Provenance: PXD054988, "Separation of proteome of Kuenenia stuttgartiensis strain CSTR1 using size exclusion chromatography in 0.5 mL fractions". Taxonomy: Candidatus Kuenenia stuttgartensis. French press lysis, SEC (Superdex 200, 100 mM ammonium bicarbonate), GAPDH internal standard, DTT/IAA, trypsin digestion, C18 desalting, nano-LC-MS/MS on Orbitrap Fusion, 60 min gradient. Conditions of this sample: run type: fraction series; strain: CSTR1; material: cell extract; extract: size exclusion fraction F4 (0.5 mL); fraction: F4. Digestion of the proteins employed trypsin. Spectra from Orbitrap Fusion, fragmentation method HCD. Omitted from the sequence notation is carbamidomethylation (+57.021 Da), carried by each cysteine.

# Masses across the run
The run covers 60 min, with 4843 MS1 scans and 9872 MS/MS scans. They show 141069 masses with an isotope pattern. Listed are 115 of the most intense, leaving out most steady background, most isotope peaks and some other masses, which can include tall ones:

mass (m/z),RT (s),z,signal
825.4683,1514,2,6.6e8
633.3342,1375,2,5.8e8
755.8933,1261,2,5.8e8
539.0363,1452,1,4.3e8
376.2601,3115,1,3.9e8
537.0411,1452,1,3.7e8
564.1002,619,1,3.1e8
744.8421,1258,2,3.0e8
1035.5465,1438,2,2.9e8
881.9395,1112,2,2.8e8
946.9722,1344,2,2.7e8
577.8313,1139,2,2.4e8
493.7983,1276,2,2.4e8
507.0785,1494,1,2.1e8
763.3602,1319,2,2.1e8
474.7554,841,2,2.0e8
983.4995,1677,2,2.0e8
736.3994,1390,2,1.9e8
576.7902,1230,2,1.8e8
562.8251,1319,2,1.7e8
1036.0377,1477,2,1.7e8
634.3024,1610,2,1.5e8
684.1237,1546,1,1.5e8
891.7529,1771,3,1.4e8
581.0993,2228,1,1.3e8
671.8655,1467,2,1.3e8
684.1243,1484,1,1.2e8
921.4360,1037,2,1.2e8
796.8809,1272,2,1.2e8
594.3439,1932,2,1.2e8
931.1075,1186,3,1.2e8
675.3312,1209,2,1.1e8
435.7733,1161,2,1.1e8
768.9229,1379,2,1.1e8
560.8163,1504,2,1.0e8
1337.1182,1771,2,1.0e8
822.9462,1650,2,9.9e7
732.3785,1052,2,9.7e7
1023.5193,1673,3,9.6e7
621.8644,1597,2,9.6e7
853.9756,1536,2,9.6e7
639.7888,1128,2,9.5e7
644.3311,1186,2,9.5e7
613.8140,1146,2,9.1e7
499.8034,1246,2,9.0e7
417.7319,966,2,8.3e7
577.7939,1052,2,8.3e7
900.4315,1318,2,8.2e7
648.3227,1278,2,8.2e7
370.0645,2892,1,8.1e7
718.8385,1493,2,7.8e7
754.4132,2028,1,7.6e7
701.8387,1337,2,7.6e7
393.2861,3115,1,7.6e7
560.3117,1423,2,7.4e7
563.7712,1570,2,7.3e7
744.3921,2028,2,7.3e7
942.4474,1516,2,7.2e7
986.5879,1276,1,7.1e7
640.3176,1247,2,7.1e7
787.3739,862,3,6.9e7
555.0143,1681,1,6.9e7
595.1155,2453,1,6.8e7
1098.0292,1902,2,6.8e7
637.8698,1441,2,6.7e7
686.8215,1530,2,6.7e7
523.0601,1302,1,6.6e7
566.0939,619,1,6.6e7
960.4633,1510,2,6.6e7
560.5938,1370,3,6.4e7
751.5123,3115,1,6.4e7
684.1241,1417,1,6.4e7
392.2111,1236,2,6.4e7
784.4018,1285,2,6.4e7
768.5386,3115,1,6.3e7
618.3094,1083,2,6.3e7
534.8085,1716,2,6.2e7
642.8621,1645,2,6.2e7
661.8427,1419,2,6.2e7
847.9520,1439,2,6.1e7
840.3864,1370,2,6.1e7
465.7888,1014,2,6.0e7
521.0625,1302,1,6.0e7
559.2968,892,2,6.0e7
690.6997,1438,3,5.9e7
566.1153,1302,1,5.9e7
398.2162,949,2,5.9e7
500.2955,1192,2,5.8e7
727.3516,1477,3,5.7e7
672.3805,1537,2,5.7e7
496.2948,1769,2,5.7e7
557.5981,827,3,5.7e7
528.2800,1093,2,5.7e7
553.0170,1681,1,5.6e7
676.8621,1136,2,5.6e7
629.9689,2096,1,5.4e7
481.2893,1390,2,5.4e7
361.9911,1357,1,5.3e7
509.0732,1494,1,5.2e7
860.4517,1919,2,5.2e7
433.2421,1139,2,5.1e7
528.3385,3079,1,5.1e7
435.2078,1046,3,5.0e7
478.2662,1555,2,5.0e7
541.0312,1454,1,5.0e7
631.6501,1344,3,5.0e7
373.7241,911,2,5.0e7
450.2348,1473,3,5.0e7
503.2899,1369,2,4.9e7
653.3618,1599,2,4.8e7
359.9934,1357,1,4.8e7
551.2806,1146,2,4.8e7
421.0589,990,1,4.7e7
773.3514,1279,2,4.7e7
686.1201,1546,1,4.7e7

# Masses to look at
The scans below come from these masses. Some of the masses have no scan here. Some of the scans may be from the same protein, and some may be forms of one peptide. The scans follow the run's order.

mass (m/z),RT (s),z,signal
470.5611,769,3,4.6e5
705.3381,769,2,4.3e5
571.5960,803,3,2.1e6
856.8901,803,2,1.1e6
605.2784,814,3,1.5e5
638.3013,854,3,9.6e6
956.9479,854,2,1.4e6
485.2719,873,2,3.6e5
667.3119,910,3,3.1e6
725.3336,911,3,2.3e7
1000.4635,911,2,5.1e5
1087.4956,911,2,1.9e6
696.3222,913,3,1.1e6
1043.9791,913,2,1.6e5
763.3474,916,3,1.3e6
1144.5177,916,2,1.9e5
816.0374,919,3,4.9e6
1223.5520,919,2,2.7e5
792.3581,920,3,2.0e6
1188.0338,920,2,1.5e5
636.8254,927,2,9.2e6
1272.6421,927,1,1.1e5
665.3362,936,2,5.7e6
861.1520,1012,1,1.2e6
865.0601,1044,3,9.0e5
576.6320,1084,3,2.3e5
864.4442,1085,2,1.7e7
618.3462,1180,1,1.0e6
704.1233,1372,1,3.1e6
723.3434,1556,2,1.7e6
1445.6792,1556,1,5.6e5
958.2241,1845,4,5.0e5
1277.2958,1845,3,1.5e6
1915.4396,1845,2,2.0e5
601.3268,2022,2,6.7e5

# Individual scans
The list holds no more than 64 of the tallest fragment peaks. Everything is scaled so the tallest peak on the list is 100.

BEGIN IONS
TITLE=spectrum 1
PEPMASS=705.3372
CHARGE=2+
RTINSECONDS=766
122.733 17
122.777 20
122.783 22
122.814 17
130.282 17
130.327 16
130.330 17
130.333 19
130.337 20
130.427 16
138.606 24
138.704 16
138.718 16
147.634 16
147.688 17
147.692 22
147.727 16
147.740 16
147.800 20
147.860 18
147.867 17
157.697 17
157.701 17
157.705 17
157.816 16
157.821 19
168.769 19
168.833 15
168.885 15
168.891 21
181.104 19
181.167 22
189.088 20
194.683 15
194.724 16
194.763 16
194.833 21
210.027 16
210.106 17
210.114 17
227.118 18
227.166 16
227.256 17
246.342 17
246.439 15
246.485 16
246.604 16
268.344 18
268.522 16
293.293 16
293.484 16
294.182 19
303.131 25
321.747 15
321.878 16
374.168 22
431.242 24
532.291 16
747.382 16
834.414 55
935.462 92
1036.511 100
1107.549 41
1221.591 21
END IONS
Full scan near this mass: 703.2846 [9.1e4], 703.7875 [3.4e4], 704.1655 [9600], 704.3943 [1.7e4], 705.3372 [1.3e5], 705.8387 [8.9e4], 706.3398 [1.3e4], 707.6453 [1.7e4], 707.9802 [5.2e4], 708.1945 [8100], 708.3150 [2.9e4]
Interpreted peaks:
y9 1036.51
y8 935.46
y7 834.41
y10 1107.55
b3 303.13
y3 431.24
b4 374.17
y11 1221.59
b2 189.09
y2 294.18
y4 532.29
y6 747.38
Candidates, best first:
1) TSNATTSNTTHFK	0.99
Source protein: S-layer protein (KsCSTR_09970, A0A6G7GLF5, Kuenenia stuttgartiensis)

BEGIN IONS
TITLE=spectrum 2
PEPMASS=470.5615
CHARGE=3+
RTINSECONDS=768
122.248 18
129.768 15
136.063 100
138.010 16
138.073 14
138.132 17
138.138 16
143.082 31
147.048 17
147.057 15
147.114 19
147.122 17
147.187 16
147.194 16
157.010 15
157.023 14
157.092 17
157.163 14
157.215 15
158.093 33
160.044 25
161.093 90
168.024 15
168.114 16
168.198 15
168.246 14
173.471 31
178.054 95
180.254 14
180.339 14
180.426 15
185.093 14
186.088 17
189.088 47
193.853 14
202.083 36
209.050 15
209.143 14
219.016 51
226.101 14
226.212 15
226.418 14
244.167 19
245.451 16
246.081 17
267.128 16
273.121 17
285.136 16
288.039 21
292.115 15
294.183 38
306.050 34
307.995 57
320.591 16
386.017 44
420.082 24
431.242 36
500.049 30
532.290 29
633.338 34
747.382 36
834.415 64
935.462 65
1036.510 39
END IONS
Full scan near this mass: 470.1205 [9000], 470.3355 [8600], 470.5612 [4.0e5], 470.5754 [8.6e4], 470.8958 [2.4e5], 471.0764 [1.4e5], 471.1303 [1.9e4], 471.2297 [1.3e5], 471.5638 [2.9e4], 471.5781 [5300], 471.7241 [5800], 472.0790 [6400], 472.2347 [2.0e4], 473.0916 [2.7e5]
The same neutral mass as scan 1, in a different charge state and at about the same time. The peaks in common include scan 1's b2, y2, y3, y4, y6, y7, y8 and y9.
Interpreted peaks:
a2 161.09
y8 935.46
y7 834.42
b2 189.09
y9 1036.51
y2 294.18
y6 747.38
y3 431.24
y5 633.34
y4 532.29
y1 147.11
internal SNA 273.12
Candidates, best first:
1) TSNATTSNTTHFK	0.99
Source protein: S-layer protein (KsCSTR_09970, A0A6G7GLF5, Kuenenia stuttgartiensis)

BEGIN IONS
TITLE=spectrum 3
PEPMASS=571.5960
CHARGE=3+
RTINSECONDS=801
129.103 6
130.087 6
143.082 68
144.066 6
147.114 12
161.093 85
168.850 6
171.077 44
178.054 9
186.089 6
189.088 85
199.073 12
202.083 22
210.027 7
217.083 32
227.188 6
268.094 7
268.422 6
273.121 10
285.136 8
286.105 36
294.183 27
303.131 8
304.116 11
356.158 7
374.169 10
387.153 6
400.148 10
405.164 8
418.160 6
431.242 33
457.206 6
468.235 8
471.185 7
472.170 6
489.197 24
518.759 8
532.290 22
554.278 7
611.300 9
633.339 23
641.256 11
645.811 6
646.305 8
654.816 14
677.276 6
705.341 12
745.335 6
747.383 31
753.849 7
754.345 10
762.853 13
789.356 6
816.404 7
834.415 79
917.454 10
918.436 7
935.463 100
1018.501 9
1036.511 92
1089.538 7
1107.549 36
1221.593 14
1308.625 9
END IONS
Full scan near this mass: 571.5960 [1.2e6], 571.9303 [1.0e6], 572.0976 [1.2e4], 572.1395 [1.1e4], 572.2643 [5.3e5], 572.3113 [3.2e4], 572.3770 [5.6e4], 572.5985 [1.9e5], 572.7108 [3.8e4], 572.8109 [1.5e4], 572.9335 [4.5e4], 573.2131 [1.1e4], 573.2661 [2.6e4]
Relative to scan 2, the neutral mass is about 303.10 Da heavier. Recurring here: scan 2's y2, y3, y4, y5, y6, y7, y8 and y9.
Interpreted peaks:
y8 935.46
y9 1036.51
a2 161.09
b2 189.09
y7 834.42
b2-H2O 171.08
b3-H2O 286.11
y10 1107.55
y3 431.24
internal TD 217.08
y6 747.38
y2 294.18
y5 633.34
y4 532.29
internal SN 202.08
y12(2+) 654.82
y11 1221.59
y14(2+) 762.85
y1 147.11
y13(2+) 705.34
internal TD-H2O 199.07
b3 304.12
y14-NH3(2+) 754.35
internal SNA 273.12
internal TSNA 374.17
y8-H2O 917.45
y11(2+) 611.30
y12 1308.63
y9-H2O 1018.50
b4 405.16
internal TSN 303.13
y9(2+) 518.76
internal HF 285.14
y12-NH3(2+) 646.31
y8(2+) 468.24
y14-H2O(2+) 753.85
y10(2+) 554.28
y10-H2O 1089.54
y8-NH3 918.44
y7-H2O 816.40
internal NA 186.09
y12-H2O(2+) 645.81
b4-H2O 387.15
y1-H2O 129.10
internal DTSN 418.16
y1-NH3 130.09
b7 677.28
Candidates, best first:
1) STDTSNATTSNTTHFK	0.99
Source protein: S-layer protein (KsCSTR_09970, A0A6G7GLF5, Kuenenia stuttgartiensis)

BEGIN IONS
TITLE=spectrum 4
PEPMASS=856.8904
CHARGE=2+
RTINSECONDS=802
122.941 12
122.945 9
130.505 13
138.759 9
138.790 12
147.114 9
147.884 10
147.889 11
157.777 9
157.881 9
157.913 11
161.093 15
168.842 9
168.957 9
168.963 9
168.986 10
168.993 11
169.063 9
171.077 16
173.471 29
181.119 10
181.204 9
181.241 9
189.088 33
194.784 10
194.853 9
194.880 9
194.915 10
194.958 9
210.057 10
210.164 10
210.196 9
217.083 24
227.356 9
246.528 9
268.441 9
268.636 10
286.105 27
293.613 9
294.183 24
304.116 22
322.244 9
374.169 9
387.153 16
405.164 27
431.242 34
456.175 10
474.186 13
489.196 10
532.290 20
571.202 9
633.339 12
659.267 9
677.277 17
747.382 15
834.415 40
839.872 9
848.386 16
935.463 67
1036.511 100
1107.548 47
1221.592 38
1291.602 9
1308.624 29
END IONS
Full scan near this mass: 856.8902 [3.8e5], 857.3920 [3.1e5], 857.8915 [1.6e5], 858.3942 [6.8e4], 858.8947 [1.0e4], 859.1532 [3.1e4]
Same neutral mass as scan 3, at another charge and at about the same time. Shared peaks include that scan's y5, y6, y7, y8, y9, y10, y11 and y12.
Interpreted peaks:
y9 1036.51
y8 935.46
y10 1107.55
y7 834.42
y11 1221.59
y3 431.24
b2 189.09
y12 1308.62
b4 405.16
b3-H2O 286.11
y2 294.18
internal TD 217.08
b3 304.12
y4 532.29
b7 677.28
b2-H2O 171.08
prec-NH3(2+) 848.39
b4-H2O 387.15
a2 161.09
y6 747.38
b5-H2O 474.19
y5 633.34
b7-H2O 659.27
internal TSNA 374.17
y1 147.11
y12-NH3 1291.60
Candidates, best first:
1) STDTSNATTSNTTHFK	0.99
Source protein: S-layer protein (KsCSTR_09970, A0A6G7GLF5, Kuenenia stuttgartiensis)

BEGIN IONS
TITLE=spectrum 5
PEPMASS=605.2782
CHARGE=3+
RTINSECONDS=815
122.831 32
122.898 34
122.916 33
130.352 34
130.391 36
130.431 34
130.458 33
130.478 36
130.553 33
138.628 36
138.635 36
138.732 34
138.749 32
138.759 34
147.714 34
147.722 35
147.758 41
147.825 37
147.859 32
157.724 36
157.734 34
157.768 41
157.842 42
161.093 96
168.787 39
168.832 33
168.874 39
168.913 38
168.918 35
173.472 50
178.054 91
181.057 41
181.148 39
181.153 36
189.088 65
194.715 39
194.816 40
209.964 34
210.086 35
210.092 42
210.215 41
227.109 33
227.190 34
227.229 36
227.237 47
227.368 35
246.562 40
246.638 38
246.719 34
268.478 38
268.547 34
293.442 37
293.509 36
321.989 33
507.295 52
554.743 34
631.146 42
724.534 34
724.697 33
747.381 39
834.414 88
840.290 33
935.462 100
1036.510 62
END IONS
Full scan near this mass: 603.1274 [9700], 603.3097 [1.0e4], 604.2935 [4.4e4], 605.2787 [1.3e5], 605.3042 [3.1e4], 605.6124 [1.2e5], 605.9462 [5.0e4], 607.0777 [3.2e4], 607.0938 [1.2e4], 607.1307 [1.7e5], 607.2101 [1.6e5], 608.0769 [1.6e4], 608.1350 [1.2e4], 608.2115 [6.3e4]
Against scan 4, this peptide measures about 101.05 Da heavier. The peaks in common include scan 4's y6, y7, y8 and y9.
Interpreted peaks:
y8 935.46
a2 161.09
y7 834.41
b2 189.09
y9 1036.51
y6 747.38
Candidates, best first:
1) TSTDTSNATTSNTTHFK	0.90
Source protein: S-layer protein (KsCSTR_09970, A0A6G7GLF5, Kuenenia stuttgartiensis)

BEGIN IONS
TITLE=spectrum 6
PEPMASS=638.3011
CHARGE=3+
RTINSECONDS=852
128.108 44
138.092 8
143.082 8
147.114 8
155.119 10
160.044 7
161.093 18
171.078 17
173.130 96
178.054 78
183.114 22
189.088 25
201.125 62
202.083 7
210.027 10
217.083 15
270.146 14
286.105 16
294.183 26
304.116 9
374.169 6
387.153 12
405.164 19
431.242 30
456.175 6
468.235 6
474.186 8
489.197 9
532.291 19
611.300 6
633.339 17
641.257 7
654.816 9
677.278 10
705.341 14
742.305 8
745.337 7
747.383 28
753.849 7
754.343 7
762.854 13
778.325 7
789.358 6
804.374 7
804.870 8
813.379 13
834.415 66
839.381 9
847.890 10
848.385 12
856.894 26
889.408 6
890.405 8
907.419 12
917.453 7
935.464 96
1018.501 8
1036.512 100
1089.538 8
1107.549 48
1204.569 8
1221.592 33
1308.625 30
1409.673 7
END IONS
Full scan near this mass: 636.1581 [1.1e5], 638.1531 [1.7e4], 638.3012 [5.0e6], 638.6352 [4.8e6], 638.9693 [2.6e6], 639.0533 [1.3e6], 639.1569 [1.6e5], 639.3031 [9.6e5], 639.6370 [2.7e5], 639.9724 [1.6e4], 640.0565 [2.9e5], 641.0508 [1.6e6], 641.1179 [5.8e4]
Against scan 5, this peptide measures about 99.07 Da heavier. Recurring here: scan 5's y6, y7, y8 and y9.
Interpreted peaks:
y9 1036.51
a2 173.13
y8 935.46
y7 834.42
b2 201.13
y10 1107.55
y11 1221.59
y12 1308.63
y3 431.24
y6 747.38
y16(2+) 856.89
y2 294.18
internal TS 189.09
b2-H2O 183.11
internal TSTD 405.16
y4 532.29
internal TS-CO 161.09
internal TS-H2O 171.08
y5 633.34
internal STD-H2O 286.11
internal TD 217.08
y13(2+) 705.34
b3-H2O 270.15
y14(2+) 762.85
y15(2+) 813.38
y16-NH3(2+) 848.39
y17(2+) 907.42
y16-H2O(2+) 847.89
internal STD 304.12
y12(2+) 654.82
y11-NH3 1204.57
y15-NH3(2+) 804.87
y1 147.11
y10-H2O 1089.54
y9-H2O 1018.50
y13 1409.67
y15-H2O(2+) 804.37
y8-H2O 917.45
internal SN 202.08
y14-NH3(2+) 754.34
y14-H2O(2+) 753.85
internal TSNA 374.17
y8(2+) 468.24
y11(2+) 611.30
Candidates, best first:
1) VTSTDTSNATTSNTTHFK	0.99
Source protein: S-layer protein (KsCSTR_09970, A0A6G7GLF5, Kuenenia stuttgartiensis)

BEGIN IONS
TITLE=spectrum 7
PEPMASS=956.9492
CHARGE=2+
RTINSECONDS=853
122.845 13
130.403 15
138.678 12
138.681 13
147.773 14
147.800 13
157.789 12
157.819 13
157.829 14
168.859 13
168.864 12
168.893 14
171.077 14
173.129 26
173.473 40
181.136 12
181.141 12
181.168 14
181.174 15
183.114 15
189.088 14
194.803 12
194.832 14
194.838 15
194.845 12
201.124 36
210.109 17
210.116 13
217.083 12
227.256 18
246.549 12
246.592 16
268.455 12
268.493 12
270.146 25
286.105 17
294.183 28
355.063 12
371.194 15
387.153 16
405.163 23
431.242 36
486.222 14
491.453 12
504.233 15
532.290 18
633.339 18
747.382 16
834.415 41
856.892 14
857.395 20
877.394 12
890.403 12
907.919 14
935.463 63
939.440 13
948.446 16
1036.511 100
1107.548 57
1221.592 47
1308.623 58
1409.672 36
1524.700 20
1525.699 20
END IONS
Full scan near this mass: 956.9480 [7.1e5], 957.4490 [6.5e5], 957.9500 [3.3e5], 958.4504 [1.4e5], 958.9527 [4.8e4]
Same neutral mass as scan 6, in a different charge state and at about the same time. The peaks in common include that scan's y7, y8, y9, y10, y11, y12, y13 and y16(2+).
Interpreted peaks:
y9 1036.51
y8 935.46
y12 1308.62
y10 1107.55
y11 1221.59
y7 834.42
b2 201.12
y3 431.24
y13 1409.67
y2 294.18
a2 173.13
b3-H2O 270.15
internal TSTD 405.16
y16(2+) 13C 857.40
y14 13C 1525.70
y14 1524.70
y4 532.29
y5 633.34
prec-NH3(2+) 948.45
y6 747.38
b5 504.23
b2-H2O 183.11
b4-H2O 371.19
internal TS-H2O 171.08
b5-H2O 486.22
internal TS 189.09
y16(2+) 856.89
internal TD 217.08
b9 877.39
Candidates, best first:
1) VTSTDTSNATTSNTTHFK	0.99
Source protein: S-layer protein (KsCSTR_09970, A0A6G7GLF5, Kuenenia stuttgartiensis)

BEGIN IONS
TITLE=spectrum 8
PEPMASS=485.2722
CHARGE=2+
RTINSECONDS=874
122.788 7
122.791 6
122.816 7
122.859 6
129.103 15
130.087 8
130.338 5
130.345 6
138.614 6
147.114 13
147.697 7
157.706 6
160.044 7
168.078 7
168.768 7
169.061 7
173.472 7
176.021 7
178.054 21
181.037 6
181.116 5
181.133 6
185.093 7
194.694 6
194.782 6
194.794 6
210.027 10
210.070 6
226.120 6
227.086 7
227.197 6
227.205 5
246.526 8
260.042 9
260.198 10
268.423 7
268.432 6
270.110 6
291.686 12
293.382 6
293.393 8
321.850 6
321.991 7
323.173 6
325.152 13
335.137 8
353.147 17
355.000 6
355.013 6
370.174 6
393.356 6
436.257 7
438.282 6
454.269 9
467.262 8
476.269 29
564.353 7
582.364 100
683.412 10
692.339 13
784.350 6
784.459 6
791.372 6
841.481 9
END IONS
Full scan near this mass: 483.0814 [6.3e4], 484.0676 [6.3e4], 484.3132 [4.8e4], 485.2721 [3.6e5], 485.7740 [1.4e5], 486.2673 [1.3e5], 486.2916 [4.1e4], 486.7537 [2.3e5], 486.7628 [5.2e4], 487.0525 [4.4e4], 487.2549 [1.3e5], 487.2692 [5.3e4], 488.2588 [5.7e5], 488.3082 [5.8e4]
Interpreted peaks:
y5 582.36
prec-H2O(2+) 476.27
y1-H2O 129.10
b7-H2O 692.34
y1 147.11
y5(2+) 291.69
y6 683.41
y2 260.20
y8 841.48
y1-NH3 130.09
internal PPQL 436.26
b2-H2O 168.08
b2-NH3 169.06
b3-NH3 270.11
b4-H2O 370.17
internal PPQ 323.17
y7 784.46
Candidates, best first:
1) QGTTPPQLK	0.99
Source protein: S-layer protein (KsCSTR_09970, A0A6G7GLF5, Kuenenia stuttgartiensis)

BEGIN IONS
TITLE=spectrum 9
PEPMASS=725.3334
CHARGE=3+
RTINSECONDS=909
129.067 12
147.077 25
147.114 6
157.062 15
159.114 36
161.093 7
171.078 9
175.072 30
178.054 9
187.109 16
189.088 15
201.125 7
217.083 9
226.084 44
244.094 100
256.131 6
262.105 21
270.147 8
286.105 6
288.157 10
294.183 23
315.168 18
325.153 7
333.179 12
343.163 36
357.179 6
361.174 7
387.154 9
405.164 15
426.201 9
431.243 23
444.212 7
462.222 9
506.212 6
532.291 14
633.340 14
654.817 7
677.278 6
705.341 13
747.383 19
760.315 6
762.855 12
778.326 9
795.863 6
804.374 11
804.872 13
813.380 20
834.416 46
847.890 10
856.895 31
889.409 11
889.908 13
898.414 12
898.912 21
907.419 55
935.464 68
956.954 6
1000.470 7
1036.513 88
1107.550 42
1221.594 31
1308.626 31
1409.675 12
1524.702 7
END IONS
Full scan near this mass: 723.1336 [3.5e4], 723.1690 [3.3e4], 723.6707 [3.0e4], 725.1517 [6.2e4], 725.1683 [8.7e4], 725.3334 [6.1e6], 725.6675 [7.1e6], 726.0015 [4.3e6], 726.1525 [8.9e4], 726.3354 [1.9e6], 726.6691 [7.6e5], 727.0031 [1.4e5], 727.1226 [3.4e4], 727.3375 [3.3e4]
Against scan 7, the neutral mass is about 261.09 Da heavier. Recurring here: that scan's y8, y9, y10, y11, y12, y13, y14 and y16(2+). Shifted by that mass: scan 7's b2 to 462.22 (b5 here).
Interpreted peaks:
b3-H2O 244.09
y9 1036.51
y8 935.46
y17(2+) 907.42
y7 834.42
y10 1107.55
internal SV-CO 159.11
b4-H2O 343.16
y12 1308.63
y11 1221.59
y16(2+) 856.90
b2 175.07
a2 147.08
y2 294.18
y3 431.24
y17-NH3(2+) 898.91
b3 262.11
y15(2+) 813.38
y6 747.38
internal SV 187.11
b2-H2O 157.06
internal TS 189.09
internal TSTD 405.16
y4 532.29
y5 633.34
y13(2+) 705.34
y15-NH3(2+) 804.87
y17-H2O(2+) 898.41
y13 1409.68
y14(2+) 762.86
a4 333.18
y15-H2O(2+) 804.37
internal SVT 288.16
y16-H2O(2+) 847.89
internal TD 217.08
b5 462.22
internal TS-H2O 171.08
internal SVT-H2O 270.15
y12(2+) 654.82
y19(2+) 1000.47
b5-H2O 444.21
y14 1524.70
internal VT 201.13
internal TS-CO 161.09
b4 361.17
y1 147.11
y18(2+) 956.95
Candidates, best first:
1) SSSVTSTDTSNATTSNTTHFK	0.99
Source protein: S-layer protein (KsCSTR_09970, A0A6G7GLF5, Kuenenia stuttgartiensis)

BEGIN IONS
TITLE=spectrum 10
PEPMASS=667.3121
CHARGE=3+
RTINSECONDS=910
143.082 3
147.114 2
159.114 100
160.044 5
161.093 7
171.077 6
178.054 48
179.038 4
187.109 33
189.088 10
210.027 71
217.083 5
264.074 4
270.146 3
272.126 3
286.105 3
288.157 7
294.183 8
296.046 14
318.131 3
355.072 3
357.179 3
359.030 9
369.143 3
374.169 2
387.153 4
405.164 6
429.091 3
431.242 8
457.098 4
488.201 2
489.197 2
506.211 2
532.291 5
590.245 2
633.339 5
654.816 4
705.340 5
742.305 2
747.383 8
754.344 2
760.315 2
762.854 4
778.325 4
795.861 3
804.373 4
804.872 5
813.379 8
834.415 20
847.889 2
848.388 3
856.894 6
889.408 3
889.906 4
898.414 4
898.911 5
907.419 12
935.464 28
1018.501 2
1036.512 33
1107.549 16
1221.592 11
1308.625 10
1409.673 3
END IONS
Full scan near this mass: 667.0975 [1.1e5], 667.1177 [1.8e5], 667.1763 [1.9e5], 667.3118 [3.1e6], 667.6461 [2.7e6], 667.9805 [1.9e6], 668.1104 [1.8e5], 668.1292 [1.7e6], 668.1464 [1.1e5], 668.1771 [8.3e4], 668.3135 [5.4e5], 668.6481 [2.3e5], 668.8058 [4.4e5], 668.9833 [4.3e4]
Against scan 7, the neutral mass is about 87.03 Da heavier. Recurring here: that scan's y7, y8, y9, y10, y11, y12, y13 and y16(2+). Shifted by that mass: that scan's b2 to 288.16 (b3 here).
Interpreted peaks:
a2 159.11
y9 1036.51
b2 187.11
y8 935.46
y7 834.42
y10 1107.55
y17(2+) 907.42
y11 1221.59
y12 1308.63
internal TS 189.09
y6 747.38
y2 294.18
y15(2+) 813.38
y3 431.24
b3 288.16
internal TS-CO 161.09
internal TS-H2O 171.08
y16(2+) 856.89
internal TSTD 405.16
y17-NH3(2+) 898.91
y15-NH3(2+) 804.87
y4 532.29
y13(2+) 705.34
internal TD 217.08
y5 633.34
y17-H2O(2+) 898.41
y14(2+) 762.85
y15-H2O(2+) 804.37
y12(2+) 654.82
y13 1409.67
y16-NH3(2+) 848.39
internal TDT 318.13
b4-H2O 357.18
b3-H2O 270.15
y1 147.11
y9-H2O 1018.50
y14-NH3(2+) 754.34
y16-H2O(2+) 847.89
internal TSNA 374.17
Candidates, best first:
1) SVTSTDTSNATTSNTTHFK	0.99
Source protein: S-layer protein (KsCSTR_09970, A0A6G7GLF5, Kuenenia stuttgartiensis)

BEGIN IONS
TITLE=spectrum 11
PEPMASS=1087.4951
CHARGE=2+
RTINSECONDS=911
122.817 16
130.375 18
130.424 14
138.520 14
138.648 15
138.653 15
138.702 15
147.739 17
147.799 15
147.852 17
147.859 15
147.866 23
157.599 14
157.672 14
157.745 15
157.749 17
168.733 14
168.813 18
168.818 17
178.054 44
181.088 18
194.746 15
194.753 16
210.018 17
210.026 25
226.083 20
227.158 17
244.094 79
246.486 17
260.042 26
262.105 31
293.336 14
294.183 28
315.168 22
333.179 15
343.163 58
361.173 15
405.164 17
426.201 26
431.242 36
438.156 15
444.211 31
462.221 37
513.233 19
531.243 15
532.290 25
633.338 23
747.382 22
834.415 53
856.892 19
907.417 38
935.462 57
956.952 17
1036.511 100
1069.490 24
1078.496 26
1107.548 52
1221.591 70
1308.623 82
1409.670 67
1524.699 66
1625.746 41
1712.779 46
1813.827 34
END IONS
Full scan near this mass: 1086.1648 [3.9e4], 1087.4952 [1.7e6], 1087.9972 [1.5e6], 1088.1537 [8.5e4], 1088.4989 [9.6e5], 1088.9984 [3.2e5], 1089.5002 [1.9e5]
The same neutral mass as scan 9, at another charge and at about the same time. Recurring here: scan 9's y10, y11, y12, y13, y14, y16(2+), y17(2+) and y18(2+).
Interpreted peaks:
y9 1036.51
y12 1308.62
b3-H2O 244.09
y11 1221.59
y13 1409.67
y14 1524.70
b4-H2O 343.16
y8 935.46
y7 834.42
y10 1107.55
y16 1712.78
y15 1625.75
y17(2+) 907.42
b5 462.22
y3 431.24
y17 1813.83
b3 262.11
b5-H2O 444.21
y2 294.18
prec-H2O(2+) 1078.50
y4 532.29
y5 633.34
y6 747.38
y16(2+) 856.89
y18(2+) 956.95
internal TSTD 405.16
a4 333.18
b6-H2O 531.24
b4 361.17
Candidates, best first:
1) SSSVTSTDTSNATTSNTTHFK	0.99
Source protein: S-layer protein (KsCSTR_09970, A0A6G7GLF5, Kuenenia stuttgartiensis)

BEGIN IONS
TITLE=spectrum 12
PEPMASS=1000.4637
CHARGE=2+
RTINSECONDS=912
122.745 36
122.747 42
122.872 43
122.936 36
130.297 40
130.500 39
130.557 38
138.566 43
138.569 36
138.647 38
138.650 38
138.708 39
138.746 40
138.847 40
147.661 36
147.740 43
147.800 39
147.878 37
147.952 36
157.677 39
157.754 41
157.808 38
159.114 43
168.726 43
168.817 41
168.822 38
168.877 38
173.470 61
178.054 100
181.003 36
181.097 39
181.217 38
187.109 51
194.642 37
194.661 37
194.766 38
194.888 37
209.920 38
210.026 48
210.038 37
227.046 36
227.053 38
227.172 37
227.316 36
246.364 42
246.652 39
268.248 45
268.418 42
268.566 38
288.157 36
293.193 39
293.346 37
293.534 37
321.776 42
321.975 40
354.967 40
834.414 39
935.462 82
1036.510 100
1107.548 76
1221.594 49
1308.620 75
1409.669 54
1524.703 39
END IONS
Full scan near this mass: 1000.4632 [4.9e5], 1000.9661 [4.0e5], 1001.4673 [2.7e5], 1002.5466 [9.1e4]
The same neutral mass as scan 10, at another charge and at about the same time. The peaks in common include that scan's b3, y7, y8, y9, y10, y11, y12 and y13.
Interpreted peaks:
y9 1036.51
y8 935.46
y10 1107.55
y12 1308.62
y13 1409.67
b2 187.11
y11 1221.59
a2 159.11
y7 834.41
y14 1524.70
b3 288.16
Candidates, best first:
1) SVTSTDTSNATTSNTTHFK	0.99
Source protein: S-layer protein (KsCSTR_09970, A0A6G7GLF5, Kuenenia stuttgartiensis)

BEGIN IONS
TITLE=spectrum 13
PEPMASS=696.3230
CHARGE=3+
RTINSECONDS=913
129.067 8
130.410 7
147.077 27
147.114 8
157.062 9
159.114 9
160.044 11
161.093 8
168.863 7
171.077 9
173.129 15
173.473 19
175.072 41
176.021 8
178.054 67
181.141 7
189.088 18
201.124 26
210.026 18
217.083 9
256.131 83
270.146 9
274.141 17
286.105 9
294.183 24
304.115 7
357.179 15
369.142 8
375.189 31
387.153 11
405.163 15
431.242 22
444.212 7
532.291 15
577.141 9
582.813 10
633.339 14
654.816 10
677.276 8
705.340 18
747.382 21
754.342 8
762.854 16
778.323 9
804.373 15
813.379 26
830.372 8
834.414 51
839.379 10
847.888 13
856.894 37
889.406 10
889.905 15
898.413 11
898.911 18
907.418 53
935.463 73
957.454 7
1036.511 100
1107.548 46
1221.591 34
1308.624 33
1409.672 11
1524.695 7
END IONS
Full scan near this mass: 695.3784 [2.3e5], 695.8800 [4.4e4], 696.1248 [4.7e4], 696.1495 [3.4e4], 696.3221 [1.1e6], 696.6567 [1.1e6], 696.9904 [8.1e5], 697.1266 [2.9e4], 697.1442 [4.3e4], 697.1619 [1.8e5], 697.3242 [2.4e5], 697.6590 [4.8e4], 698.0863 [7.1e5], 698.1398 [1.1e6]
Compared with scan 11, the neutral mass is about 87.03 Da lighter. The two peak together, so the shorter may have broken off the longer in the ion source. The peaks in common include that scan's y9, y10, y11, y12, y13, y14, y16(2+) and y17(2+). Moved by the same mass: that scan's b3 to 175.07 (b2 here), b4 to 274.14 (b3 here), b5 to 375.19 (b4 here).
Interpreted peaks:
y9 1036.51
b3-H2O 256.13
y8 935.46
y17(2+) 907.42
y7 834.41
y10 1107.55
b2 175.07
y16(2+) 856.89
y11 1221.59
y12 1308.62
b4 375.19
a2 147.08
internal VT 201.12
y15(2+) 813.38
y2 294.18
y3 431.24
y6 747.38
y17-NH3(2+) 898.91
y13(2+) 705.34
internal TS 189.09
b3 274.14
y14(2+) 762.85
internal VT-CO 173.13
y15-H2O(2+) 804.37
internal TSTD 405.16
b4-H2O 357.18
y4 532.29
y5 633.34
y16-H2O(2+) 847.89
y17-H2O(2+) 898.41
y13 1409.67
y12(2+) 654.82
internal TD 217.08
internal TS-H2O 171.08
b2-H2O 157.06
internal STD-H2O 286.11
internal TS-CO 161.09
y1 147.11
y14-NH3(2+) 754.34
y14 1524.70
b5-H2O 444.21
internal STD 304.12
Candidates, best first:
1) SSVTSTDTSNATTSNTTHFK	0.99
Source protein: S-layer protein (KsCSTR_09970, A0A6G7GLF5, Kuenenia stuttgartiensis)

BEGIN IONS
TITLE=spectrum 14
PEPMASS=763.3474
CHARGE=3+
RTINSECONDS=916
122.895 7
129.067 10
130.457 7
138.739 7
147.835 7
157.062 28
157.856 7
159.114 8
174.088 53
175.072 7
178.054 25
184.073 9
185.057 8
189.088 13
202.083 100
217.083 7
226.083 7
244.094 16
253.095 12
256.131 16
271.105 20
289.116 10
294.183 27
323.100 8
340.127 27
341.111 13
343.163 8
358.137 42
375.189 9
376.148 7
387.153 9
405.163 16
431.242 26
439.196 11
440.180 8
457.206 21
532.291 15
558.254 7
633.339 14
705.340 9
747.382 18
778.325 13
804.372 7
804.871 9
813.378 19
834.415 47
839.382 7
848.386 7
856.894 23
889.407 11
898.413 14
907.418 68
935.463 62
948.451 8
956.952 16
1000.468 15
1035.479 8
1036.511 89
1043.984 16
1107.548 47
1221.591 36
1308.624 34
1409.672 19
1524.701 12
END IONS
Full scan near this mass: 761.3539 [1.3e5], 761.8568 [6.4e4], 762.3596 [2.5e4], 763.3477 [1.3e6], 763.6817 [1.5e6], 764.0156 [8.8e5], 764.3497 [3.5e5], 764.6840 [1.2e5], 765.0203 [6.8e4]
Compared with scan 9, this peptide measures about 114.04 Da heavier. Recurring here: scan 9's y13, y13(2+), y14, y15(2+), y16(2+), y17(2+), y18(2+) and y19(2+). Shifted by that mass: scan 9's b2 to 289.12 (b3 here), b3 to 376.15 (b4 here).
Interpreted peaks:
b2 202.08
y9 1036.51
y17(2+) 907.42
y8 935.46
a2 174.09
y10 1107.55
y7 834.42
b4-H2O 358.14
y11 1221.59
y12 1308.62
internal SS-H2O 157.06
y2 294.18
y3 431.24
y16(2+) 856.89
b5-H2O 457.21
b3-H2O 271.11
y15(2+) 813.38
y13 1409.67
y6 747.38
y20(2+) 1043.98
y18(2+) 956.95
internal TSTD 405.16
y4 532.29
y19(2+) 1000.47
y5 633.34
y17-H2O(2+) 898.41
internal TS 189.09
y14 1524.70
b3 289.12
y13(2+) 705.34
b2-H2O 184.07
internal SSVT 375.19
y15-NH3(2+) 804.87
y20-NH3(2+) 1035.48
b2-NH3 185.06
y16-NH3(2+) 848.39
y15-H2O(2+) 804.37
b4 376.15
internal TD 217.08
b6-H2O 558.25
internal SS 175.07
Candidates, best first:
1) NSSSVTSTDTSNATTSNTTHFK	0.99
Source protein: S-layer protein (KsCSTR_09970, A0A6G7GLF5, Kuenenia stuttgartiensis)

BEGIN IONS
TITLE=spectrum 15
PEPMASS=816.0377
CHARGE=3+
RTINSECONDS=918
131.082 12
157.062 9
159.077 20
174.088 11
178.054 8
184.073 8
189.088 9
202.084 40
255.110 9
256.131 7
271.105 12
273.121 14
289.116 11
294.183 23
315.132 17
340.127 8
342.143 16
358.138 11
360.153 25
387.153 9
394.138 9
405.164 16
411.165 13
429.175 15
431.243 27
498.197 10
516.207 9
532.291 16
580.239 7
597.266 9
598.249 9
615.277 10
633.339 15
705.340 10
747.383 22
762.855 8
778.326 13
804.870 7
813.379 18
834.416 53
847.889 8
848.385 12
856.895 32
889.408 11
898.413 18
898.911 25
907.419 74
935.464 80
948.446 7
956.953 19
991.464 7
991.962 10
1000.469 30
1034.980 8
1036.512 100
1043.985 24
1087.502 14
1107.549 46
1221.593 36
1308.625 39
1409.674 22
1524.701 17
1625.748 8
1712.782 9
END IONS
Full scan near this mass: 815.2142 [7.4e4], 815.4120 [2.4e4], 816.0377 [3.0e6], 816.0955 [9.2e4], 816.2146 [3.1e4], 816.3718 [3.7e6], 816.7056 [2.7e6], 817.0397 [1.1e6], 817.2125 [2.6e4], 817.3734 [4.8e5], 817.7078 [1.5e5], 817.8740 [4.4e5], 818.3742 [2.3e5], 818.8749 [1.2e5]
Relative to scan 14, this peptide measures about 158.07 Da heavier. Recurring here: scan 14's y13(2+), y14, y15(2+), y16(2+), y17(2+), y18(2+), y19(2+) and y20(2+). Moved by the same mass: scan 14's b2 to 360.15 (b4 here).
Interpreted peaks:
y9 1036.51
y8 935.46
y17(2+) 907.42
y7 834.42
y10 1107.55
internal SN 202.08
y12 1308.63
y11 1221.59
y16(2+) 856.90
y19(2+) 1000.47
y3 431.24
b4 360.15
y17-NH3(2+) 898.91
y20(2+) 1043.99
y2 294.18
y6 747.38
y13 1409.67
b2 159.08
y18(2+) 956.95
y15(2+) 813.38
y17-H2O(2+) 898.41
y14 1524.70
b4-H2O 342.14
y4 532.29
internal TSTD 405.16
y5 633.34
b5-H2O 429.18
b3 273.12
y21(2+) 1087.50
a2 131.08
y16-NH3(2+) 848.39
internal SNS-H2O 271.11
internal SNS 289.12
internal SN-CO 174.09
y19-NH3(2+) 991.96
b7-H2O 615.28
y13(2+) 705.34
internal TS 189.09
b3-H2O 255.11
b6-H2O 516.21
y16 1712.78
y14(2+) 762.86
y16-H2O(2+) 847.89
y15 1625.75
y20-H2O(2+) 1034.98
internal SN-H2O 184.07
y18-NH3(2+) 948.45
y19-H2O(2+) 991.46
y15-NH3(2+) 804.87
Candidates, best first:
1) ASNSSSVTSTDTSNATTSNTTHFK	0.99
Source protein: S-layer protein (KsCSTR_09970, A0A6G7GLF5, Kuenenia stuttgartiensis)

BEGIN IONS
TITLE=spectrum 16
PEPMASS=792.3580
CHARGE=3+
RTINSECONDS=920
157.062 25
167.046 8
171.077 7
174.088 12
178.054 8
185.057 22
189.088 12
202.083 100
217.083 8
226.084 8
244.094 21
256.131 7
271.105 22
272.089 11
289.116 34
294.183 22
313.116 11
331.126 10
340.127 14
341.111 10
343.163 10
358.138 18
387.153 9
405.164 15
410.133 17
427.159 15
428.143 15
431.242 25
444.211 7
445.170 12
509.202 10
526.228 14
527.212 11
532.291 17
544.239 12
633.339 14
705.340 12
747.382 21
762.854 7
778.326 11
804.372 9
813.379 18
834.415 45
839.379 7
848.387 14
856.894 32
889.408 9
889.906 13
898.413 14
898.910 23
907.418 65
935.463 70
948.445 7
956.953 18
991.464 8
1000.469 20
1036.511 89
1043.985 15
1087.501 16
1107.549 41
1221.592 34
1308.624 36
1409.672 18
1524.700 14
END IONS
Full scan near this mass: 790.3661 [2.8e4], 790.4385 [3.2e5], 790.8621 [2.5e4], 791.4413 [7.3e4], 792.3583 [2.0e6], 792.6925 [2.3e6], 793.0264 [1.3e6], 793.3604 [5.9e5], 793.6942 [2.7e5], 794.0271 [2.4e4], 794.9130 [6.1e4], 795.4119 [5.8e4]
Compared with scan 15, this peptide measures about 71.04 Da lighter. The two peak together, so the shorter may have broken off the longer in the ion source. Shared peaks include that scan's y14(2+), y15(2+), y16(2+), y17(2+), y18(2+), y19(2+), y20(2+) and y21(2+). Shifted by that mass: that scan's b3 to 202.08 (b2 here), b4 to 289.12 (b3 here).
Interpreted peaks:
b2 202.08
y9 1036.51
y8 935.46
y17(2+) 907.42
y7 834.42
y10 1107.55
y12 1308.62
y11 1221.59
b3 289.12
y16(2+) 856.89
y3 431.24
y17-NH3(2+) 898.91
b2-NH3 185.06
b3-H2O 271.11
y2 294.18
y6 747.38
y19(2+) 1000.47
y18(2+) 956.95
b4-H2O 358.14
y13 1409.67
y15(2+) 813.38
y4 532.29
y21(2+) 1087.50
y20(2+) 1043.99
internal TSTD 405.16
y14 1524.70
y17-H2O(2+) 898.41
y5 633.34
y16-NH3(2+) 848.39
y13(2+) 705.34
a2 174.09
b6-H2O 544.24
b5-H2O 445.17
internal TS 189.09
b3-NH3 272.09
y15-H2O(2+) 804.37
y19-H2O(2+) 991.46
internal TD 217.08
internal TS-H2O 171.08
y18-NH3(2+) 948.45
y14(2+) 762.85
Candidates, best first:
1) SNSSSVTSTDTSNATTSNTTHFK	0.99
Source protein: S-layer protein (KsCSTR_09970, A0A6G7GLF5, Kuenenia stuttgartiensis)

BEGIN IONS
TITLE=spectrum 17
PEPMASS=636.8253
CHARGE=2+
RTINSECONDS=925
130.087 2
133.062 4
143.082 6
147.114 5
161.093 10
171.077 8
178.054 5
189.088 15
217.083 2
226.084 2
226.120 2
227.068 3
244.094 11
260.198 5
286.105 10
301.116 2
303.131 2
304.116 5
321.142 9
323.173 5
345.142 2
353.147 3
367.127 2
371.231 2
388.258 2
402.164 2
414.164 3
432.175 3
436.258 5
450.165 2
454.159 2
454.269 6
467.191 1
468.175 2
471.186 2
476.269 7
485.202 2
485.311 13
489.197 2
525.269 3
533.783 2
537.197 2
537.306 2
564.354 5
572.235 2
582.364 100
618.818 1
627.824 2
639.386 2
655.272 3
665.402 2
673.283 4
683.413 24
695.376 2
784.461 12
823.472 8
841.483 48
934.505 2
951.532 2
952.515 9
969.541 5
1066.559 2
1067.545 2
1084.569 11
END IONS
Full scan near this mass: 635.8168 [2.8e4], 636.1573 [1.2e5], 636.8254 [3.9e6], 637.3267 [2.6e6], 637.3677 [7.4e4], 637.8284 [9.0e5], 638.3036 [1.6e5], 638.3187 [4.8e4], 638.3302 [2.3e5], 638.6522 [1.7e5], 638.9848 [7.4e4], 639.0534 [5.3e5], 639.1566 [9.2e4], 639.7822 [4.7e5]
Relative to scan 8, the neutral mass is about 303.11 Da heavier. The peaks in common include that scan's y1, y2, y5, y6, y7 and y8.
Interpreted peaks:
y5 582.36
y8 841.48
y6 683.41
b2 189.09
y4 485.31
y7 784.46
y10 1084.57
internal DQ 244.09
a2 161.09
b3-H2O 286.11
y9-NH3 952.52
b2-H2O 171.08
y8-H2O 823.47
y9-H2O(2+) 476.27
y2 260.20
b3 304.12
y1 147.11
y9 969.54
internal PPQ 323.17
internal PPQL 436.26
b7-H2O 673.28
b4 432.18
b4-H2O 414.16
y1-NH3 130.09
b5 489.20
internal DQG 301.12
prec-H2O(2+) 627.82
y6-H2O 665.40
y3 388.26
y10-NH3 1067.55
b6-H2O 572.24
internal TDQG 402.16
y3-NH3 371.23
y10-H2O(2+) 533.78
internal TDQ 345.14
internal TD 217.08
b5-H2O 471.19
y9-H2O 951.53
y10-H2O 1066.56
internal PQ 226.12
Candidates, best first:
1) STDQGTTPPQLK	0.99
Source protein: S-layer protein (KsCSTR_09970, A0A6G7GLF5, Kuenenia stuttgartiensis)

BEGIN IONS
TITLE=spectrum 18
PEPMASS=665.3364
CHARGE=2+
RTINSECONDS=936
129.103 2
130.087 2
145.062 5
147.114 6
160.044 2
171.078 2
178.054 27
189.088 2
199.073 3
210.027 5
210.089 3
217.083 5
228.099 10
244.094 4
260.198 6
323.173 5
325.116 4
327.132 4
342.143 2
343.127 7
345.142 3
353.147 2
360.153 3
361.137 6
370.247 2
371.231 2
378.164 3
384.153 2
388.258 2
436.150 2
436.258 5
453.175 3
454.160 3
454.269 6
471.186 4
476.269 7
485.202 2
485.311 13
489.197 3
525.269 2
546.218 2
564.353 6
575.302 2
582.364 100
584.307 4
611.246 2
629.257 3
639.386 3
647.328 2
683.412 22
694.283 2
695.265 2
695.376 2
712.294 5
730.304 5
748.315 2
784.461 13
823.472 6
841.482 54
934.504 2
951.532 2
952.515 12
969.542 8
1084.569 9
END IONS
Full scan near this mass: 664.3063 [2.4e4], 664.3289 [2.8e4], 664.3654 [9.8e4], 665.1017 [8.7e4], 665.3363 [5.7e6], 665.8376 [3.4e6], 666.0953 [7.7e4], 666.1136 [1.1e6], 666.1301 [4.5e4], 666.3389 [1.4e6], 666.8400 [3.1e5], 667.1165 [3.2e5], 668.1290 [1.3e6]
Against scan 17, the neutral mass is about 57.02 Da heavier. Recurring here: scan 17's y3, y4, y5, y6, y7, y8, y9 and y10. Shifted by that mass: that scan's b3 to 361.14 (b4 here), b4 to 489.20 (b5 here), b5 to 546.22 (b6 here).
Interpreted peaks:
y5 582.36
y8 841.48
y6 683.41
y4 485.31
y7 784.46
y9-NH3 952.52
b3-H2O 228.10
y10 1084.57
y9 969.54
y9-H2O(2+) 476.27
b4-H2O 343.13
y8-H2O 823.47
y2 260.20
y1 147.11
b4 361.14
internal TD 217.08
internal PPQL 436.26
b8-H2O 730.30
internal PPQ 323.17
b2 145.06
internal DQ 244.09
internal TDQ-H2O 327.13
b5-H2O 471.19
y11-H2O(2+) 584.31
internal TDQ 345.14
b5 489.20
b7-H2O 629.26
internal TD-H2O 199.07
y3-NH3 371.23
y9-H2O 951.53
y3 388.26
y1-H2O 129.10
y1-NH3 130.09
internal ST 189.09
b8 748.32
internal ST-H2O 171.08
b6 546.22
y3-H2O 370.25
Candidates, best first:
1) GSTDQGTTPPQLK	0.99
Source protein: S-layer protein (KsCSTR_09970, A0A6G7GLF5, Kuenenia stuttgartiensis)

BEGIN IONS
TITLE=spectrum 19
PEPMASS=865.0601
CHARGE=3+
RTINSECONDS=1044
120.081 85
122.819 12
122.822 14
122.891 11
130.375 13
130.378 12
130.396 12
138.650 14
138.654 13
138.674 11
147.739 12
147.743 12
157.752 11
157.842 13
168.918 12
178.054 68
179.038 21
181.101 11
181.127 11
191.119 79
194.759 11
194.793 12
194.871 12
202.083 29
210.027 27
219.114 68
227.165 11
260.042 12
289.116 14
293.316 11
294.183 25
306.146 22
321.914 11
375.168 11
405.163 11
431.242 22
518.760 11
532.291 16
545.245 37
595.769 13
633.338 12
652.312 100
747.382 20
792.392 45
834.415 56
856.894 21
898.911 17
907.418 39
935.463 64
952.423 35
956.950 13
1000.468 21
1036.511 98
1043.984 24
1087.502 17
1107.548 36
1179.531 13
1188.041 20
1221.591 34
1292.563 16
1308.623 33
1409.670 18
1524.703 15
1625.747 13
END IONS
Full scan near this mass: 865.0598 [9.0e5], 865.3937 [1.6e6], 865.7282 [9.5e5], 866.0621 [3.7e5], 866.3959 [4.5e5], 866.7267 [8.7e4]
Against scan 15, this peptide measures about 147.07 Da heavier. Shared peaks include scan 15's y14, y15, y16(2+), y17(2+), y18(2+), y19(2+), y20(2+) and y21(2+). Shifted by that mass: that scan's b2 to 306.15 (b3 here).
Interpreted peaks:
y9 1036.51
imm. F 120.08
a2 191.12
b2 219.11
y8 935.46
y7 834.42
y17(2+) 907.42
y10 1107.55
y11 1221.59
y12 1308.62
internal SN 202.08
y2 294.18
y20(2+) 1043.98
b3 306.15
y3 431.24
y16(2+) 856.89
y19(2+) 1000.47
y23(2+) 1188.04
y6 747.38
y13 1409.67
y21(2+) 1087.50
y17-NH3(2+) 898.91
y4 532.29
y14 1524.70
internal SNS 289.12
y23-NH3(2+) 1179.53
y18(2+) 956.95
y15 1625.75
y5 633.34
y9(2+) 518.76
internal TSTD 405.16
Candidates, best first:
1) FASNSSSVTSTDTSNATTSNTTHFK	0.99
Source protein: S-layer protein (KsCSTR_09970, A0A6G7GLF5, Kuenenia stuttgartiensis)

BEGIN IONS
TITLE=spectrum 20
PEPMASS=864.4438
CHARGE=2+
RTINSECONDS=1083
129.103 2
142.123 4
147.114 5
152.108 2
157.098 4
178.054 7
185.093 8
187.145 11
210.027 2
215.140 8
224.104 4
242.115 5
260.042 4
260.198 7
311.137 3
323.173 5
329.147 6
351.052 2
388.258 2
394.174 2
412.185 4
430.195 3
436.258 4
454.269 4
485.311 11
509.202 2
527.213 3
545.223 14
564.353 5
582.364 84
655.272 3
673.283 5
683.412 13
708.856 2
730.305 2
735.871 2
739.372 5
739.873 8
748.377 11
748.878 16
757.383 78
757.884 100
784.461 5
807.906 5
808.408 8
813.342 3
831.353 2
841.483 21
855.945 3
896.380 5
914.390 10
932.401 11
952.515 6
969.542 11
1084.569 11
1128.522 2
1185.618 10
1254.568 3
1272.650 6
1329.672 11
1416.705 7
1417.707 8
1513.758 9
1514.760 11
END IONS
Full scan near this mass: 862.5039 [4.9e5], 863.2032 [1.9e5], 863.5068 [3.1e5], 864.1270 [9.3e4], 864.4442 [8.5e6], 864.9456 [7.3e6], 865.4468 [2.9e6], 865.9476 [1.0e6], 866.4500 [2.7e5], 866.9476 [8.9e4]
Compared with scan 18, this peptide measures about 398.21 Da heavier. The peaks in common include that scan's y3, y4, y5, y6, y7, y8, y9 and y10.
Interpreted peaks:
y15(2+) 13C 757.88
y5 582.36
y15(2+) 757.38
y8 841.48
y15-H2O(2+) 13C 748.88
internal PSGSTD 545.22
y6 683.41
y15-H2O(2+) 748.38
y9 969.54
y15 13C 1514.76
a2 187.15
y13 1329.67
y10 1084.57
y4 485.31
y11 1185.62
y15 1513.76
y16(2+) 13C 808.41
y14 13C 1417.71
internal PS 185.09
b2 215.14
y14 1416.71
y2 260.20
y9-NH3 952.52
internal PSGS 329.15
y12 1272.65
internal PPQ 323.17
y7 784.46
y1 147.11
y16(2+) 807.91
internal PSG 242.12
internal PSG-H2O 224.10
internal PS-CO 157.10
internal PPQL 436.26
internal PSGST 430.20
y1-H2O 129.10
b12-H2O 1128.52
y3 388.26
y14(2+) 708.86
Candidates, best first:
1) LTPSGSTDQGTTPPQLK	0.99
Source protein: S-layer protein (KsCSTR_09970, A0A6G7GLF5, Kuenenia stuttgartiensis)

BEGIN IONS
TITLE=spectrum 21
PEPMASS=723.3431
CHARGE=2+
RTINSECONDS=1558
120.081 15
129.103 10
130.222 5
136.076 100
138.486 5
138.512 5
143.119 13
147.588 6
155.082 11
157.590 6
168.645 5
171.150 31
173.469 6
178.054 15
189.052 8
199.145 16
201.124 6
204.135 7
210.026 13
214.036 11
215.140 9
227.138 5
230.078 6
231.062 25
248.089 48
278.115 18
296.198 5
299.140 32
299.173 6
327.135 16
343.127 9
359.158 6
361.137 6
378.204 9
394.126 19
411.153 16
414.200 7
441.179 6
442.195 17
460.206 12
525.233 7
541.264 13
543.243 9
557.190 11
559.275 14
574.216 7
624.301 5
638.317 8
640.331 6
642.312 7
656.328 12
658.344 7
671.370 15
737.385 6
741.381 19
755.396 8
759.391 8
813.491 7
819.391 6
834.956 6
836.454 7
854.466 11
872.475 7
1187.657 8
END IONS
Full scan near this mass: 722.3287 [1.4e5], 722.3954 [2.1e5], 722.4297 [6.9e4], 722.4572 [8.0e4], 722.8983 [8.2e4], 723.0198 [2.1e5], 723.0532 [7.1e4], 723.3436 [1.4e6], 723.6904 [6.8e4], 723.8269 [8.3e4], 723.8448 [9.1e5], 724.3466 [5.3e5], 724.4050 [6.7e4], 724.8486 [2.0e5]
Interpreted peaks:
imm. Y 136.08
y2 248.09
internal YY-CO 299.14
a2 171.15
y2-NH3 231.06
b8-H2O 741.38
y3-NH3 394.13
internal YN 278.12
internal YY 327.14
b2 199.15
y3 411.15
b6 559.28
b6-H2O 541.26
b9-H2O 854.47
y4-NH3 557.19
internal TIY 378.20
internal TI 215.14
b8 759.39
y4 574.22
b7 658.34
b9 872.48
internal TV 201.12
internal VSGD 359.16
internal YYN 441.18
b7-H2O 640.33
y2-H2O 230.08
internal SGDT 361.14
Candidates, best first:
1) VVSGDTVTIYYND	0.99
Source protein: S-layer protein (KsCSTR_09970, A0A6G7GLF5, Kuenenia stuttgartiensis)

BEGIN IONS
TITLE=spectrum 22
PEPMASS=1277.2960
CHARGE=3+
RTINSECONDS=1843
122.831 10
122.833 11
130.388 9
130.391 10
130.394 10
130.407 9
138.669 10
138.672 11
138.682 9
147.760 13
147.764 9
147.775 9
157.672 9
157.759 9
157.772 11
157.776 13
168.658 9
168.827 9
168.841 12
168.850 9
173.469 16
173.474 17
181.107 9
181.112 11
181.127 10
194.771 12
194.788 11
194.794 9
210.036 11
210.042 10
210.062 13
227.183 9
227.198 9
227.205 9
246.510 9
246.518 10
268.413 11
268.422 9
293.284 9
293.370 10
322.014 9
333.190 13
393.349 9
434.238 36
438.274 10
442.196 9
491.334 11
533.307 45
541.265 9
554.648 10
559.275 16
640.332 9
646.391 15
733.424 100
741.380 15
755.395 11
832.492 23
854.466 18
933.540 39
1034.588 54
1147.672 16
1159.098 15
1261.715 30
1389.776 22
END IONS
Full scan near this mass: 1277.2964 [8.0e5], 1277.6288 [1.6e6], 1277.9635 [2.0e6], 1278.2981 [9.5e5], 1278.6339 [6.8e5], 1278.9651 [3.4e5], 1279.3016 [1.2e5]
Interpreted peaks:
y7 733.42
y10 1034.59
y5 533.31
y9 933.54
y4 434.24
y12 1261.72
y8 832.49
y13 1389.78
b9-H2O 854.47
y11 1147.67
b6 559.28
y6 646.39
b8-H2O 741.38
y3 333.19
b6-H2O 541.27
b7-H2O 640.33
Candidates, best first:
1) VVSGDTVTIYYNDSPSASNENNLQNLTTVSIVTSAR	0.90
Source protein: S-layer protein (KsCSTR_09970, A0A6G7GLF5, Kuenenia stuttgartiensis)

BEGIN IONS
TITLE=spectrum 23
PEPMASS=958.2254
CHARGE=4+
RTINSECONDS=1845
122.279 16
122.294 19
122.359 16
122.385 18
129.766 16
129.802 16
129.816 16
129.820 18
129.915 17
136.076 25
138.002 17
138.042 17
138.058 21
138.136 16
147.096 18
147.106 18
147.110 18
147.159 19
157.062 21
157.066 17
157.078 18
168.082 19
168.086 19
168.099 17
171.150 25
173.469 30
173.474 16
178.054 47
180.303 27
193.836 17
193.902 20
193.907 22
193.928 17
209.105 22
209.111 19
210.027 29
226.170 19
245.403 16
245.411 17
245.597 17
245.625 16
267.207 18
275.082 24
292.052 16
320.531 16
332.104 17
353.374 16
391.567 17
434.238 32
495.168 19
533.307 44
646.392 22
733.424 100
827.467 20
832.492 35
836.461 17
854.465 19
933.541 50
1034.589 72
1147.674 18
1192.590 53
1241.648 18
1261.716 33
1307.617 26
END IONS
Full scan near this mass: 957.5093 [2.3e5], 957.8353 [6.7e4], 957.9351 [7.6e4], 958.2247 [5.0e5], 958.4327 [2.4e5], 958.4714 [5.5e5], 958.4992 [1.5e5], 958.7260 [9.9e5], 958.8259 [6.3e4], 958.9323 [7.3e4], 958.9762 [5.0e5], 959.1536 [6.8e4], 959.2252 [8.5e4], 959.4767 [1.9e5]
The same neutral mass as scan 22, in a different charge state and at about the same time. Shared peaks include scan 22's y5, y6, y7, y8, y9, y10, y11 and y12.
Interpreted peaks:
y7 733.42
y10 1034.59
y9 933.54
y5 533.31
y8 832.49
y12 1261.72
y4 434.24
imm. Y 136.08
a2 171.15
y6 646.39
b9-H2O 854.47
y11 1147.67
Candidates, best first:
1) VVSGDTVTIYYNDSPSASNENNLQNLTTVSIVTSAR	0.90
Source protein: S-layer protein (KsCSTR_09970, A0A6G7GLF5, Kuenenia stuttgartiensis)
Probable co-eluting peptide: NCGYIDPDSIEEYIAR, charge 2, m/z 957.93; its peaks: b2 275.08, b3 332.10, b4 495.17, y10 1192.59, y11 1307.62

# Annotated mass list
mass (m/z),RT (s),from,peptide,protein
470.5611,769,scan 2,TSNATTSNTTHFK,S-layer protein (A0A6G7GLF5)
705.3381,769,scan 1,TSNATTSNTTHFK,S-layer protein (A0A6G7GLF5)
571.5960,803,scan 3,STDTSNATTSNTTHFK,S-layer protein (A0A6G7GLF5)
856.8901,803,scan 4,STDTSNATTSNTTHFK,S-layer protein (A0A6G7GLF5)
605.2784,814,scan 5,TSTDTSNATTSNTTHFK,S-layer protein (A0A6G7GLF5)
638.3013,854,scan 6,VTSTDTSNATTSNTTHFK,S-layer protein (A0A6G7GLF5)
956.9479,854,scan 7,VTSTDTSNATTSNTTHFK,S-layer protein (A0A6G7GLF5)
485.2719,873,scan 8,QGTTPPQLK,S-layer protein (A0A6G7GLF5)
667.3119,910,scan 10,SVTSTDTSNATTSNTTHFK,S-layer protein (A0A6G7GLF5)
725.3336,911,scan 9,SSSVTSTDTSNATTSNTTHFK,S-layer protein (A0A6G7GLF5)
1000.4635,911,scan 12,SVTSTDTSNATTSNTTHFK,S-layer protein (A0A6G7GLF5)
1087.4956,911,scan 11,SSSVTSTDTSNATTSNTTHFK,S-layer protein (A0A6G7GLF5)
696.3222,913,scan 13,SSVTSTDTSNATTSNTTHFK,S-layer protein (A0A6G7GLF5)
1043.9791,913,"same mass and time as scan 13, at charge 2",SSVTSTDTSNATTSNTTHFK,S-layer protein (A0A6G7GLF5)
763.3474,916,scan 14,NSSSVTSTDTSNATTSNTTHFK,S-layer protein (A0A6G7GLF5)
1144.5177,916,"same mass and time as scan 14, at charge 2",NSSSVTSTDTSNATTSNTTHFK,S-layer protein (A0A6G7GLF5)
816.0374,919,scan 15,ASNSSSVTSTDTSNATTSNTTHFK,S-layer protein (A0A6G7GLF5)
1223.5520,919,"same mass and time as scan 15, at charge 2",ASNSSSVTSTDTSNATTSNTTHFK,S-layer protein (A0A6G7GLF5)
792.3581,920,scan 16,SNSSSVTSTDTSNATTSNTTHFK,S-layer protein (A0A6G7GLF5)
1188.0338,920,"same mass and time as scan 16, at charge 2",SNSSSVTSTDTSNATTSNTTHFK,S-layer protein (A0A6G7GLF5)
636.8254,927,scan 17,STDQGTTPPQLK,S-layer protein (A0A6G7GLF5)
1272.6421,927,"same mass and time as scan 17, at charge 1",STDQGTTPPQLK,S-layer protein (A0A6G7GLF5)
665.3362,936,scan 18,GSTDQGTTPPQLK,S-layer protein (A0A6G7GLF5)
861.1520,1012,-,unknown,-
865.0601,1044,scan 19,FASNSSSVTSTDTSNATTSNTTHFK,S-layer protein (A0A6G7GLF5)
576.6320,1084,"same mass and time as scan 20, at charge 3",LTPSGSTDQGTTPPQLK,S-layer protein (A0A6G7GLF5)
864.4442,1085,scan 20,LTPSGSTDQGTTPPQLK,S-layer protein (A0A6G7GLF5)
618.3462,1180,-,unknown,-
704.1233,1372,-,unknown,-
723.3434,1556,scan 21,VVSGDTVTIYYND,S-layer protein (A0A6G7GLF5)
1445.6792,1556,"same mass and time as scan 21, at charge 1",VVSGDTVTIYYND,S-layer protein (A0A6G7GLF5)
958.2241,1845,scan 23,VVSGDTVTIYYNDSPSASNENNLQNLTTVSIVTSAR,S-layer protein (A0A6G7GLF5)
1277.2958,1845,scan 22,VVSGDTVTIYYNDSPSASNENNLQNLTTVSIVTSAR,S-layer protein (A0A6G7GLF5)
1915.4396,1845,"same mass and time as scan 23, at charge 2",VVSGDTVTIYYNDSPSASNENNLQNLTTVSIVTSAR,S-layer protein (A0A6G7GLF5)
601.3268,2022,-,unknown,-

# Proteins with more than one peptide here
- Scans 1, 2, 3, 4, 5, 6, 7, 8, 9, 10, 11, 12, 13, 14, 15, 16, 17, 18, 19, 20, 21, 22 and 23: 17 peptides of S-layer protein (KsCSTR_09970, A0A6G7GLF5, Kuenenia stuttgartiensis). These scans cover residues 934-958 and 975-1027 of its 1563 residues.